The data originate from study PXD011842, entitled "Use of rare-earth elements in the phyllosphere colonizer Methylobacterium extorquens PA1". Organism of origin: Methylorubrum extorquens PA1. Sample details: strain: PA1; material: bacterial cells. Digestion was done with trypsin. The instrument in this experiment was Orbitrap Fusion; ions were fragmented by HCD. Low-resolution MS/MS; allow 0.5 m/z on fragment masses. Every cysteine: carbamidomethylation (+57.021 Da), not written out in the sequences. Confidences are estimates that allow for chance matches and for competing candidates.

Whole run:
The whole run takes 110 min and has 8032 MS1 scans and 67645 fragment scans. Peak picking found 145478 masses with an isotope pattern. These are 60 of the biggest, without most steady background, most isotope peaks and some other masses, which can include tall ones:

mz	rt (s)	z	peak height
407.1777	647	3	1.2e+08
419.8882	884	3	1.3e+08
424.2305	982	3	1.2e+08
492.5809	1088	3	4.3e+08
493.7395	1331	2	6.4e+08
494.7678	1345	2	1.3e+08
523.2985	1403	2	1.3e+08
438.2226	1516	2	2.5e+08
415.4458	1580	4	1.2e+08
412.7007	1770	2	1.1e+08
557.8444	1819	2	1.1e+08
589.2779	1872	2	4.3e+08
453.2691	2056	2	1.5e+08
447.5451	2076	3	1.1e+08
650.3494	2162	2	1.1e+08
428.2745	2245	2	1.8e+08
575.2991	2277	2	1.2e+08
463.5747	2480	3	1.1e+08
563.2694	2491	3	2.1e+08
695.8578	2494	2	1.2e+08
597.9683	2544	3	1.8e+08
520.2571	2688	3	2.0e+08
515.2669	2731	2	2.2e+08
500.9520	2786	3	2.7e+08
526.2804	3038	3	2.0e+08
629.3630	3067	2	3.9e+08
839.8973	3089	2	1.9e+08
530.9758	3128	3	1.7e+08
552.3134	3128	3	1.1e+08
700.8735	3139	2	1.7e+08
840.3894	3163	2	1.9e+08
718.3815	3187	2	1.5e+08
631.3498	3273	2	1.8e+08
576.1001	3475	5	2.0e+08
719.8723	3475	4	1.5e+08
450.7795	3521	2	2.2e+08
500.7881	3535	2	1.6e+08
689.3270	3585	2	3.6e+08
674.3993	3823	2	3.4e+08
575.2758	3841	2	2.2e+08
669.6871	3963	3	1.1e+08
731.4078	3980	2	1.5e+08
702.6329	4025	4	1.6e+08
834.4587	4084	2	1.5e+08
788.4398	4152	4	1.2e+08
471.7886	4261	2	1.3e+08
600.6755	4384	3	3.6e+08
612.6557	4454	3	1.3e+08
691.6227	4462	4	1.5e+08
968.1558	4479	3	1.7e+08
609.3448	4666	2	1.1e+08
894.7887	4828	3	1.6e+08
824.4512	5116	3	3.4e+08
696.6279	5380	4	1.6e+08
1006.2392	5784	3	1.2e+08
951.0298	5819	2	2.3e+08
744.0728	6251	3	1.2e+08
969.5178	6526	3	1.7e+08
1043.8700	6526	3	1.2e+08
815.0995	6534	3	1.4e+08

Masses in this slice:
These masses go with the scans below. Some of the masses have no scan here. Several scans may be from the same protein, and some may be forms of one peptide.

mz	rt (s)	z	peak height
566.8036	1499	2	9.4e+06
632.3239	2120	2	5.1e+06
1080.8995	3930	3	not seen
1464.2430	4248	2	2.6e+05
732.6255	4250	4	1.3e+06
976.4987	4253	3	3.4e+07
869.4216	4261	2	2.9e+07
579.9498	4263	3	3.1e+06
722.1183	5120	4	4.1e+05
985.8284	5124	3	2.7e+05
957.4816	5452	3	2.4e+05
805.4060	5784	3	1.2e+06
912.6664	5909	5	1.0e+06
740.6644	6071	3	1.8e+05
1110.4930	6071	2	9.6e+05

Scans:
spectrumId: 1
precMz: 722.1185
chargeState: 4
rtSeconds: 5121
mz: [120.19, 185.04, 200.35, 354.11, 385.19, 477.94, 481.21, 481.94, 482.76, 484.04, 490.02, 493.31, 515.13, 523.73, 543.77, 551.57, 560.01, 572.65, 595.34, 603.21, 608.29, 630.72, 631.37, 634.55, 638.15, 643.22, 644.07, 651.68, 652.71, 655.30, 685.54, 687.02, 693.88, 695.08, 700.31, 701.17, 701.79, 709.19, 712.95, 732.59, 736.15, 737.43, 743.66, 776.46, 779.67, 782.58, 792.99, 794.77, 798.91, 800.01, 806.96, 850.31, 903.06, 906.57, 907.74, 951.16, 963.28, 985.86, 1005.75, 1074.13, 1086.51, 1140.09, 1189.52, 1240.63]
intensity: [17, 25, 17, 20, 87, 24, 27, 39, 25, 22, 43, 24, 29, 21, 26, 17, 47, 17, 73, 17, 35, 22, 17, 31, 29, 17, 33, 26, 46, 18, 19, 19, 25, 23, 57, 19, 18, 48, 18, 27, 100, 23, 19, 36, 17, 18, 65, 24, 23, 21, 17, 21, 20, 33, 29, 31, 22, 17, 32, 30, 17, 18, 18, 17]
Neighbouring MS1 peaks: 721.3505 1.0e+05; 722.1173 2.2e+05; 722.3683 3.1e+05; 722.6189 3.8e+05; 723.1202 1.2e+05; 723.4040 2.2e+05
ID: IADRM(+15.99)EDNLDLIALAETWDNGKPIR
Confidence: 99%
From: Aldehyde dehydrogenase (aldA, A0A1S1P1Q5, Methylorubrum extorquens)
What each peak is: 185.04: b2, 385.19: y3, 481.21: b8 2+, 493.31: y8 2+, 543.77: y9 2+, 595.34: b10 2+, 603.21: b5, 608.29: y10 2+, 644.07: y11 2+, 651.68: b11 2+, 700.31: y12 2+, 736.15: y13 2+, 906.57: y16 2+, 951.16: b17 2+, 963.28: y17 2+, 1086.51: y9, 1189.52: b10

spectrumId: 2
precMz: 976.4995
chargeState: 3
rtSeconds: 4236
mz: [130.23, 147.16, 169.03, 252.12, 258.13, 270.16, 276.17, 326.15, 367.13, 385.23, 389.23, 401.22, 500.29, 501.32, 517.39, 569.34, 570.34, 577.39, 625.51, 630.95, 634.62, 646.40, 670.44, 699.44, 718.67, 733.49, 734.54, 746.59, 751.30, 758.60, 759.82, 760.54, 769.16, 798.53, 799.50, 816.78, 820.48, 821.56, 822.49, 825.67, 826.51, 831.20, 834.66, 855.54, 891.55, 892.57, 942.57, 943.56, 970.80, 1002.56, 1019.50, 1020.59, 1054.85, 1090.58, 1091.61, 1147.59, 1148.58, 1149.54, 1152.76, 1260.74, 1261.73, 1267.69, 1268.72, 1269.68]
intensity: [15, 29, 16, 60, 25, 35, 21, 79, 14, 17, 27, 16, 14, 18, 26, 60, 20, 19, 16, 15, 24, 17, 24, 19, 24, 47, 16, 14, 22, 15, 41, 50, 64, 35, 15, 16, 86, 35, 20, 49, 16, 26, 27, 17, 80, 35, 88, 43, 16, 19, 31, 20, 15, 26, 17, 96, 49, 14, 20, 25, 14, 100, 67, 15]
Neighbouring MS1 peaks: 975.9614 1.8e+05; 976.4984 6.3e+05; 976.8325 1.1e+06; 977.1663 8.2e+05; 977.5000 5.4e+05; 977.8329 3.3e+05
ID: RVEAITQGSPLDPATMIGAQASSEQLEK
Confidence: 99%
From: Aldehyde dehydrogenase (aldA, A0A1S1P1Q5, Methylorubrum extorquens)
What each peak is: 147.16: y1, 258.13: y2-H2O, 276.17: y2, 385.23: b3, 389.23: y3, 500.29: y4-NH3, 517.39: y4, 569.34: b5, 570.34: b5 isotope, 630.95: y12 2+, 634.62: b12 2+, 646.40: y5, 670.44: b6, 718.67: b14 2+, 733.49: y6, 734.54: y6 isotope, 769.16: b15 2+, 798.53: b7, 799.50: b7 isotope, 820.48: y7, 821.56: y7 isotope, 825.67: b16-H2O 2+, 831.20: y16 2+, 834.66: b16 2+, 855.54: b8, 891.55: y8, 892.57: y8 isotope, 942.57: b9, 943.56: b9 isotope, 970.80: prec-H2O 3+, 1002.56: y9-NH3, 1019.50: y9, 1020.59: y9 isotope, 1054.85: b21 2+, 1090.58: y10, 1091.61: y10 isotope, 1147.59: y11, 1148.58: y11 isotope, 1152.76: b11, 1260.74: y12, 1261.73: y12 isotope, 1267.69: b12, 1268.72: b12 isotope

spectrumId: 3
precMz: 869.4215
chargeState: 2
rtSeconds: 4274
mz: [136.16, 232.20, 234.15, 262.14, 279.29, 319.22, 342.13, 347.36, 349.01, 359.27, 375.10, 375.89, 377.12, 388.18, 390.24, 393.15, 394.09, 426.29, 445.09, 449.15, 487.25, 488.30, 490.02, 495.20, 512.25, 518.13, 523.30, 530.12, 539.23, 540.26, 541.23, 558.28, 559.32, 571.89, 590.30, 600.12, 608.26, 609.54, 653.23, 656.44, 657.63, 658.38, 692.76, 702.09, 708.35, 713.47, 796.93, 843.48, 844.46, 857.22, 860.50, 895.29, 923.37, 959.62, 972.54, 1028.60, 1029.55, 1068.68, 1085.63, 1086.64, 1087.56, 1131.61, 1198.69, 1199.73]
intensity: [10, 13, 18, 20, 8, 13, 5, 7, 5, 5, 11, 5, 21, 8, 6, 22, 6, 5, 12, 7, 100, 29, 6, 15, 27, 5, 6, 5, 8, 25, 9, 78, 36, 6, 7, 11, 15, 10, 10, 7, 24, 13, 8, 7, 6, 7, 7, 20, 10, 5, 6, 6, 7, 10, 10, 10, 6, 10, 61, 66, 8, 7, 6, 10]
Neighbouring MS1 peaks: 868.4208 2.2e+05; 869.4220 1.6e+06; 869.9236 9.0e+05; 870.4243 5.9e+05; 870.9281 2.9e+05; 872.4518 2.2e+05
ID: YDNFIGGQWVAPASGR
Confidence: 99%
From: Aldehyde dehydrogenase (aldA, A0A1S1P1Q5, Methylorubrum extorquens)
What each peak is: 232.20: y2, 279.29: b2, 319.22: y3, 375.10: b3-H2O, 390.24: y4, 393.15: b3, 394.09: b3 isotope, 487.25: y5, 488.30: y5 isotope, 512.25: a4, 523.30: b4-NH3, 540.26: b4, 541.23: b4 isotope, 558.28: y6, 559.32: y6 isotope, 600.12: y12 2+, 653.23: b5, 843.48: y8, 844.46: y8 isotope, 860.50: prec-H2O 2+, 1028.60: y10, 1029.55: y10 isotope, 1085.63: y11, 1198.69: y12

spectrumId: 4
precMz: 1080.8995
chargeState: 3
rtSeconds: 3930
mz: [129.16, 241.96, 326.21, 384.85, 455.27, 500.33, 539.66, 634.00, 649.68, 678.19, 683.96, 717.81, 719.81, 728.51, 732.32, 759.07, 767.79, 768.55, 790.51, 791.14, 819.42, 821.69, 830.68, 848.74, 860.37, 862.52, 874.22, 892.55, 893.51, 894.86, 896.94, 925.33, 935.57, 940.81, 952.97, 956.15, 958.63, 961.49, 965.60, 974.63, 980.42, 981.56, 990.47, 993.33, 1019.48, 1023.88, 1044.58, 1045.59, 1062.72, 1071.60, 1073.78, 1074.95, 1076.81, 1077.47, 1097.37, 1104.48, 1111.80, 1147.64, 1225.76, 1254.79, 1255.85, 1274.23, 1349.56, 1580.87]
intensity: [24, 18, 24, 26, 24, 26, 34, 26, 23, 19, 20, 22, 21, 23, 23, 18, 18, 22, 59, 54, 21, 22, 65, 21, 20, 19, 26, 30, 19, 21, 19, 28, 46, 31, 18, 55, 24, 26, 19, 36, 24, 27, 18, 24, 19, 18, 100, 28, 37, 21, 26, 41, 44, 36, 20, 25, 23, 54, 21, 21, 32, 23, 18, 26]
Relative to scan 2, this peptide measures about 313.20 Da heavier. Shared peaks include scan 2's y9 and y11. Shifted by that mass, divided by the ion's charge: scan 2's b9 to 1255.85 (b12 here), b12 to 1580.87 (b15 here), b12 2+ to 791.14 (b15 2+ here).
ID: AIKRVEAITQ(+0.98)GSPLDPATMIGAQASSEQLEK
Confidence: 55%
Alternatives: AIKRVEAITQGSPLDPATMIGAQASSEQLEK isolated at M+1, 15%
The 1 Da shift has two readings: isotope or deamidation.
From: Aldehyde dehydrogenase (aldA, A0A1S1P1Q5, Methylorubrum extorquens), if the peptide is right
What each peak is for the first candidate: 129.16: y1-H2O, 384.85: b7 2+, 500.33: y4-NH3, 768.55: b7, 791.14: b15 2+, 830.68: b16-H2O 2+ or y16 2+, 965.60: b9-NH3, 1019.48: y9, 1074.95: prec-H2O 3+, 1111.80: b10 or b22 2+, 1147.64: y11, 1254.79: b25 2+, 1255.85: b12, 1580.87: b15

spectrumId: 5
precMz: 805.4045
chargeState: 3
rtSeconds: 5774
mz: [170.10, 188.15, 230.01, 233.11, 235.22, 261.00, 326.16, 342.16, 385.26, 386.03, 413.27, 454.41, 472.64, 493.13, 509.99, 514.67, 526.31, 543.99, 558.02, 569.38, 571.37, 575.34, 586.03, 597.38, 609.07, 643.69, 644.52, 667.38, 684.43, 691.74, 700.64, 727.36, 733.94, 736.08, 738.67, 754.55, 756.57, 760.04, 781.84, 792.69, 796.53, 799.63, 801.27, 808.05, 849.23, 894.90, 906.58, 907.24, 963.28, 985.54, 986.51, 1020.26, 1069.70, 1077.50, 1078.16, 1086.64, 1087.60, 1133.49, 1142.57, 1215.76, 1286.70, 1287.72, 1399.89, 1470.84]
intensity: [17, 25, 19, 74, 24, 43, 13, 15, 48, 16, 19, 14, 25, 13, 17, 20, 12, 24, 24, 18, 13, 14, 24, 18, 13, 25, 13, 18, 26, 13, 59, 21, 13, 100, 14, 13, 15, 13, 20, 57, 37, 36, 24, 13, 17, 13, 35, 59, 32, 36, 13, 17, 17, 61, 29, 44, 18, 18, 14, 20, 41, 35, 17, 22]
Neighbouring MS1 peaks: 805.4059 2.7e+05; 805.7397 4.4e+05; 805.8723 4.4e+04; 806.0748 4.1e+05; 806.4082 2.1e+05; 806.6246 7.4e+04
Compared with scan 1, the neutral mass is about 471.25 Da lighter. Shared peaks include scan 1's y3, y9, y9 2+, y12 2+, y13 2+, y16 2+ and y17 2+.
ID: MEDNLDLIALAETWDNGKPIR
Confidence: 99%
From: Aldehyde dehydrogenase (aldA, A0A1S1P1Q5, Methylorubrum extorquens)
What each peak is: 233.11: a2, 261.00: b2, 385.26: y3, 543.99: y9 2+, 667.38: y6-NH3, 684.43: y6, 700.64: y12 2+, 736.08: y13 2+, 792.69: y14 2+, 849.23: y15 2+, 906.58: y16 2+, 963.28: y17 2+, 985.54: y8, 986.51: y8 isotope, 1020.26: y18 2+, 1077.50: y19 2+, 1086.64: y9, 1087.60: y9 isotope, 1142.57: y20 2+, 1215.76: y10, 1286.70: y11, 1287.72: y11 isotope, 1399.89: y12, 1470.84: y13

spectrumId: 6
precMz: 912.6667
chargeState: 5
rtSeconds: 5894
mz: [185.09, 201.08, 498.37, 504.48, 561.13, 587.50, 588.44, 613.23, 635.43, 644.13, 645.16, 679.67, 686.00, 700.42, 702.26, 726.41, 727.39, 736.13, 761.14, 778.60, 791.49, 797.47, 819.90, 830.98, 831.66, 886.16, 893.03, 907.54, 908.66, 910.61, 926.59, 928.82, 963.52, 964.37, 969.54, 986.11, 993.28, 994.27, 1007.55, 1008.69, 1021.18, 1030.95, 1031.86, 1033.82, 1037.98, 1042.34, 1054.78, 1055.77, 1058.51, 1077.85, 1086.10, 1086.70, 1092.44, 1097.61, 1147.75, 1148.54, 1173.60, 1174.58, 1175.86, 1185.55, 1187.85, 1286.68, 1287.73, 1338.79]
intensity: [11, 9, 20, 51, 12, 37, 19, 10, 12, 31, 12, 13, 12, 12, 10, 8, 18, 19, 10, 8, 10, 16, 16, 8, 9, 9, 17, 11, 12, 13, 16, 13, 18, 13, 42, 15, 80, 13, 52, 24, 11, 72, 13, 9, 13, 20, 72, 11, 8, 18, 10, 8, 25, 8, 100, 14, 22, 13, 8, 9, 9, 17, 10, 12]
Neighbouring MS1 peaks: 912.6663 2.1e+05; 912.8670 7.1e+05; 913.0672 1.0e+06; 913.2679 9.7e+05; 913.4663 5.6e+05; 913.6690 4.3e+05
ID: IADRMEDNLDLIALAETWDNGKPIRETTAADIPLAIDHWR
Confidence: 99%
From: Aldehyde dehydrogenase (aldA, A0A1S1P1Q5, Methylorubrum extorquens)
What each peak is: 185.09: b2, 498.37: y3, 504.48: y8 2+, 587.50: b10 2+ or b5, 613.23: y4, 644.13: b11 2+, 700.42: b12 2+, 726.41: y5, 736.13: b13 2+, 797.47: y6, 910.61: y7, 969.54: y25 3+, 993.28: y26 3+, 1007.55: y8, 1008.69: y8 isotope, 1030.95: y27 3+, 1058.51: b9, 1173.60: b10, 1174.58: b10 isotope, 1187.85: y21 2+, 1286.68: b11, 1287.73: b11 isotope

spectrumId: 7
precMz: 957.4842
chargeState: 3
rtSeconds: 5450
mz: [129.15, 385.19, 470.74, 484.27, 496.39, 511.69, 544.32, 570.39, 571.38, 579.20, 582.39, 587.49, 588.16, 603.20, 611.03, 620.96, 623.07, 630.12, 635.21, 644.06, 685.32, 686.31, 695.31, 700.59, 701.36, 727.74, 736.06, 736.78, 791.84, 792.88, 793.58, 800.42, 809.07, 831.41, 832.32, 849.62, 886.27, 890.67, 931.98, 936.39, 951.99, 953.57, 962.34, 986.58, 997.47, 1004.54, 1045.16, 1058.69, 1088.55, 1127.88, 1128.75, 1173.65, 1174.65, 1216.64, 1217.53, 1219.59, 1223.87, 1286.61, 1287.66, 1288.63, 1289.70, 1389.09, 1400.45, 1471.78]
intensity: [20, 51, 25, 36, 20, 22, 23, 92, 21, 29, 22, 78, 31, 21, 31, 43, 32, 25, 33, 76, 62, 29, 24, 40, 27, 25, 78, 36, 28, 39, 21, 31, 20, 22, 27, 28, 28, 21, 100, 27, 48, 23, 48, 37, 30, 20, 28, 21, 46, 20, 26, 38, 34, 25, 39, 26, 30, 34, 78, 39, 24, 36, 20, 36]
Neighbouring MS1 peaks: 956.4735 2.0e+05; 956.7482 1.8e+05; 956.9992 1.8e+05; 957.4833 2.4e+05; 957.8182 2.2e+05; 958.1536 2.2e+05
Compared with scan 5, the neutral mass is about 456.24 Da heavier. Recurring here: scan 5's y3, y9 2+ and y15 2+.
ID: IADRMEDNLDLIALAETWDN(+0.98)GKPIR
Confidence: 98%
From: Aldehyde dehydrogenase (aldA, A0A1S1P1Q5, Methylorubrum extorquens)
What each peak is: 385.19: y3, 496.39: y4-NH3, 544.32: y9 2+, 570.39: y5, 571.38: y5 isotope, 587.49: b10 2+ or b5, 644.06: b11 2+, 685.32: y6, 686.31: y6 isotope, 700.59: b12 2+, 736.06: b13 2+, 736.78: y13 2+, 792.88: y14 2+ or b14 2+, 800.42: y7, 831.41: b7, 849.62: y15 2+, 986.58: y8, 1058.69: b9, 1173.65: b10, 1174.65: b10 isotope, 1216.64: y10, 1286.61: b11 or y22 2+, 1287.66: y11, 1288.63: y11 isotope, 1471.78: y13

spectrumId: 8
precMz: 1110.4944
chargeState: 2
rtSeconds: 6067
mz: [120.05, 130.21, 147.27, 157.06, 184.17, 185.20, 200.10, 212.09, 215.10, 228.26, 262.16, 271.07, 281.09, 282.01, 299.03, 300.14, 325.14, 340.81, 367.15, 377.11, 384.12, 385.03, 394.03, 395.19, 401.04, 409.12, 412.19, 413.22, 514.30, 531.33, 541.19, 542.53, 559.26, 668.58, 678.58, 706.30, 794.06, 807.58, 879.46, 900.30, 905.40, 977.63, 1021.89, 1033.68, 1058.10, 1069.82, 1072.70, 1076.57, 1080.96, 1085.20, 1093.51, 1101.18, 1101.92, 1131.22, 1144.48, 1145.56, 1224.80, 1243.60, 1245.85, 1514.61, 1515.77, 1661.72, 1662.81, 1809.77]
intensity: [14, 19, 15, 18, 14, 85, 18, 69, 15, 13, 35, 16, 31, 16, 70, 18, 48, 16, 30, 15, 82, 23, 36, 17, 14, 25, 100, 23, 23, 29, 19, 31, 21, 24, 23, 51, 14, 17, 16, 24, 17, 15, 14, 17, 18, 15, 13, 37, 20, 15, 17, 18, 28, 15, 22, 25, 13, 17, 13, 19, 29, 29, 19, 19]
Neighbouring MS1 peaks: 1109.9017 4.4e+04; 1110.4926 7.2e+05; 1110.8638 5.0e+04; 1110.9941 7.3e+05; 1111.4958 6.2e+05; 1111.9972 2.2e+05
ID: SPNIFFGDVVNEDDDFFDK
Confidence: 99%
From: Aldehyde dehydrogenase (aldA, A0A1S1P1Q5, Methylorubrum extorquens)
What each peak is: 120.05: immonium F, 147.27: y1, 157.06: a2, 185.20: b2, 262.16: y2, 271.07: a3, 281.09: b3-H2O, 299.03: b3, 384.12: a4, 409.12: y3, 412.19: b4, 413.22: b4 isotope, 531.33: a5, 541.19: b5-H2O, 559.26: b5, 706.30: b6, 1058.10: y18-H2O 2+, 1076.57: b10, 1144.48: y9, 1243.60: y10, 1514.61: y13, 1661.72: y14, 1662.81: y14 isotope

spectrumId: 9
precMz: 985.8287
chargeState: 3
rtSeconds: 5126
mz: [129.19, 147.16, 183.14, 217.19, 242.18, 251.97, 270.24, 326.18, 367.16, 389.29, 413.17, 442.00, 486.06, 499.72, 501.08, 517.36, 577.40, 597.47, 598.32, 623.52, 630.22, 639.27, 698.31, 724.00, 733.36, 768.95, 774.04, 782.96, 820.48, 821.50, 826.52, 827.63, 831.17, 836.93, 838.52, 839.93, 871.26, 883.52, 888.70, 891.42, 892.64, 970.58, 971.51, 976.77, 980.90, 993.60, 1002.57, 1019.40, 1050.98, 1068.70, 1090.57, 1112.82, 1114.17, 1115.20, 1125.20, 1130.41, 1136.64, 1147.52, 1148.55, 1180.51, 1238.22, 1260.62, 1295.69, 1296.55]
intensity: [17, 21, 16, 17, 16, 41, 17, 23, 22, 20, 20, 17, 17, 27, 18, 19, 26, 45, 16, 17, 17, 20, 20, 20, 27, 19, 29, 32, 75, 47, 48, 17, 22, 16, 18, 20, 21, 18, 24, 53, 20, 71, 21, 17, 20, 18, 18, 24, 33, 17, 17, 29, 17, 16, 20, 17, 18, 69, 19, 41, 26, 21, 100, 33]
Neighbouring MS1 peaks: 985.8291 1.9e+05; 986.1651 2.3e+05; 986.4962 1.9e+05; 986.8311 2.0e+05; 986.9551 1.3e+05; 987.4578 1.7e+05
Against scan 2, this peptide measures about 27.99 Da heavier. Shared peaks include scan 2's y6, y7, y8, y9, y10, y11, y12 and y16 2+. Shifted by that mass: scan 2's b3 to 413.17, b5 to 597.47, b6 to 698.31, b7 to 826.52, b8 to 883.52.
ID: (+27.99)-RVEAITQGSPLDPATMIGAQASSEQLEK
Confidence: 70%
From: Aldehyde dehydrogenase (aldA, A0A1S1P1Q5, Methylorubrum extorquens), if the peptide is right
What each peak is: 129.19: y1-H2O, 147.16: y1, 367.16: y6 2+, 389.29: y3, 413.17: b3, 486.06: b9 2+, 517.36: y4, 597.47: b5, 598.32: b5 isotope, 698.31: b6, 733.36: y6, 820.48: y7, 821.50: y7 isotope, 826.52: b7, 827.63: b7 isotope, 831.17: y16 2+, 883.52: b8, 888.70: y17 2+, 891.42: y8, 970.58: b9, 971.51: b9 isotope, 993.60: y19 2+, 1002.57: y9-NH3, 1019.40: y9, 1068.70: b21 2+, 1090.57: y10, 1147.52: y11, 1148.55: y11 isotope, 1180.51: b11 or y23 2+, 1260.62: y12, 1295.69: b12, 1296.55: b12 isotope

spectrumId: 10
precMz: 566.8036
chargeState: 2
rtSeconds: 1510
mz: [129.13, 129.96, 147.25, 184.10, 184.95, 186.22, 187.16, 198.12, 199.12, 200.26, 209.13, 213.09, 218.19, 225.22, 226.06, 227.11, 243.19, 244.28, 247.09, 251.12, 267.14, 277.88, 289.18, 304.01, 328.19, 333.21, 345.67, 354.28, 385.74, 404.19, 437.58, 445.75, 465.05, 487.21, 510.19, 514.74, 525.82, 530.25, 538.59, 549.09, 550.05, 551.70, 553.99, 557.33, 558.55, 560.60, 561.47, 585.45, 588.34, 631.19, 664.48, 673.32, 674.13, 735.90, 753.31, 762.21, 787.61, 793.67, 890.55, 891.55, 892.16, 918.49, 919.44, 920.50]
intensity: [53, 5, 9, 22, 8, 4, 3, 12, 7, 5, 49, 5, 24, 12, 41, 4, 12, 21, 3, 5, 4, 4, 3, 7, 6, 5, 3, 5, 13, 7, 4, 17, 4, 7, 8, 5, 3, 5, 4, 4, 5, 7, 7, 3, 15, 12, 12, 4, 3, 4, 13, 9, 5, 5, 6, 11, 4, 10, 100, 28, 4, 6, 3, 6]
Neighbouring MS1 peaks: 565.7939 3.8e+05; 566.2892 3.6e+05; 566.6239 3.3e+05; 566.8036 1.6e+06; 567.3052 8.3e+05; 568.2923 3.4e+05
ID: NKPEFLADAK
Confidence: 99%
From: Aldehyde dehydrogenase (aldA, A0A1S1P1Q5, Methylorubrum extorquens)
What each peak is: 129.13: y1-H2O, 147.25: y1, 218.19: y2, 225.22: b2-H2O, 226.06: b2-NH3, 243.19: b2, 333.21: y3, 404.19: y4, 445.75: y8 2+, 510.19: y9 2+, 664.48: y6, 793.67: y7, 890.55: y8, 891.55: y8 isotope

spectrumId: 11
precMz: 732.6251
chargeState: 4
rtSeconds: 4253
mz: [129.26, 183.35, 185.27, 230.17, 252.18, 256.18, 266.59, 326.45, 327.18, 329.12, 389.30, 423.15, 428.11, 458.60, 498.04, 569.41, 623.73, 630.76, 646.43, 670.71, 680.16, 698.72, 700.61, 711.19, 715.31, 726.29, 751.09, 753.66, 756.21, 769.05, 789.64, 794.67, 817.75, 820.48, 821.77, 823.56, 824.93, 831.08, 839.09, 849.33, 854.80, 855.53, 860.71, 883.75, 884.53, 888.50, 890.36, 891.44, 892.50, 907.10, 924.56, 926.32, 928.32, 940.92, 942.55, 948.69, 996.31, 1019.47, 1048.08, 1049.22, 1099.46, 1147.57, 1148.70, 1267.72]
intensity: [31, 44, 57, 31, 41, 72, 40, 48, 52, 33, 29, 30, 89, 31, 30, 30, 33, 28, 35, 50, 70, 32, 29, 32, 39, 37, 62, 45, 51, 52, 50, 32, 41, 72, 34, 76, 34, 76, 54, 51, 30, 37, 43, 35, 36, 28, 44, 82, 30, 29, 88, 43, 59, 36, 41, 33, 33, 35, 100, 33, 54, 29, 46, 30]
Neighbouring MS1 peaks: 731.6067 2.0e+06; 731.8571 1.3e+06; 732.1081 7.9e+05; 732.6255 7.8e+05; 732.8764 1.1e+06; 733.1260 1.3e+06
The same neutral mass as scan 2, at another charge and at about the same time. Shared peaks include that scan's y3, y5, y7, y8, y9, y11, y12 2+ and y16 2+.
ID: RVEAITQGSPLDPATMIGAQASSEQLEK
Confidence: 99%
From: Aldehyde dehydrogenase (aldA, A0A1S1P1Q5, Methylorubrum extorquens)
What each peak is: 256.18: b2, 389.30: y3, 569.41: b5, 630.76: y12 2+, 646.43: y5, 769.05: b15 2+, 820.48: y7, 831.08: y16 2+, 855.53: b8, 888.50: y17 2+, 891.44: y8, 892.50: y8 isotope, 942.55: b9, 1019.47: y9, 1147.57: y11, 1267.72: b12

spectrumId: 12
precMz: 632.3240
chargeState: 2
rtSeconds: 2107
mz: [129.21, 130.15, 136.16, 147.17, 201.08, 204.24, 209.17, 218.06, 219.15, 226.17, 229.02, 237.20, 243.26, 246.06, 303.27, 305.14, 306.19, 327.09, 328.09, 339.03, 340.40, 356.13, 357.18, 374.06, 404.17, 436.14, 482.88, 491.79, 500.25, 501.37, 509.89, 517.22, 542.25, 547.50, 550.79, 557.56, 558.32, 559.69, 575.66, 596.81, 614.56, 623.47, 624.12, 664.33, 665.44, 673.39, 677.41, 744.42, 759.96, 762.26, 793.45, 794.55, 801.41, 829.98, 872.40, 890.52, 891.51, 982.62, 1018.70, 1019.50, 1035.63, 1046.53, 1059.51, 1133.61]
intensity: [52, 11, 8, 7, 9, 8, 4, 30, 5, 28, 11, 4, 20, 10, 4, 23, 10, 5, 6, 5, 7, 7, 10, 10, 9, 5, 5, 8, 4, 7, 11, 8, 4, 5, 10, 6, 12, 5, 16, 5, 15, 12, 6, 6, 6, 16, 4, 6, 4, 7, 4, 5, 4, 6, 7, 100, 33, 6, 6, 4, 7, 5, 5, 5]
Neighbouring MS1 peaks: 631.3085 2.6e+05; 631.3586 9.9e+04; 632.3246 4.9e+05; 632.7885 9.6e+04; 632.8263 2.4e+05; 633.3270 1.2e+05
Relative to scan 10, this peptide measures about 131.04 Da heavier. Shared peaks include that scan's y1, y4, y6, y7, y8 and y9 2+. Shifted by that mass: scan 10's b2 to 374.06 (b3 here).
ID: MNKPEFLADAK
Confidence: 99%
From: Aldehyde dehydrogenase (aldA, A0A1S1P1Q5, Methylorubrum extorquens)
What each peak is: 129.21: y1-H2O, 147.17: y1, 201.08: y2-NH3, 218.06: y2 or a2, 229.02: b2-NH3, 246.06: b2, 356.13: b3-H2O, 357.18: b3-NH3, 374.06: b3, 404.17: y4, 500.25: y5-NH3, 509.89: y9 2+, 517.22: y5, 623.47: prec-H2O 2+, 664.33: y6, 793.45: y7, 872.40: y8-H2O, 890.52: y8, 891.51: y8 isotope, 1046.53: b9

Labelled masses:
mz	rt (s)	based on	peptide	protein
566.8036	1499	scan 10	NKPEFLADAK	aldA
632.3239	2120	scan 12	MNKPEFLADAK	aldA
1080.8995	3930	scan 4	AIKRVEAITQ(+0.98)GSPLDPATMIGAQASSEQLEK (uncertain)	aldA, if the peptide is right
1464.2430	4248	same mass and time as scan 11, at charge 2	RVEAITQGSPLDPATMIGAQASSEQLEK	aldA
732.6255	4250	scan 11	RVEAITQGSPLDPATMIGAQASSEQLEK	aldA
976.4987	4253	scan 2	RVEAITQGSPLDPATMIGAQASSEQLEK	aldA
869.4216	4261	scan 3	YDNFIGGQWVAPASGR	aldA
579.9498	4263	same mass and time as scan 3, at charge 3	YDNFIGGQWVAPASGR	aldA
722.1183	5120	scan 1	IADRM(+15.99)EDNLDLIALAETWDNGKPIR	aldA
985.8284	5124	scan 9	(+27.99)-RVEAITQGSPLDPATMIGAQASSEQLEK (uncertain)	aldA, if the peptide is right
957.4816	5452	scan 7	IADRMEDNLDLIALAETWDN(+0.98)GKPIR	aldA
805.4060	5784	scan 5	MEDNLDLIALAETWDNGKPIR	aldA
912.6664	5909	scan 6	IADRMEDNLDLIALAETWDNGKPIRETTAADIPLAIDHWR	aldA
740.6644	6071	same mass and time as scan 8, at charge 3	SPNIFFGDVVNEDDDFFDK	aldA
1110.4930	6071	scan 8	SPNIFFGDVVNEDDDFFDK	aldA

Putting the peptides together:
- Scans 1, 2, 3, 5, 6, 7, 8, 10, 11 and 12: 8 peptides of Aldehyde dehydrogenase (aldA, A0A1S1P1Q5, Methylorubrum extorquens). These scans cover residues 1-11, 20-35, 88-127, 268-286 and 325-352 of its 507 residues. Scans 4 and 9 may belong here too.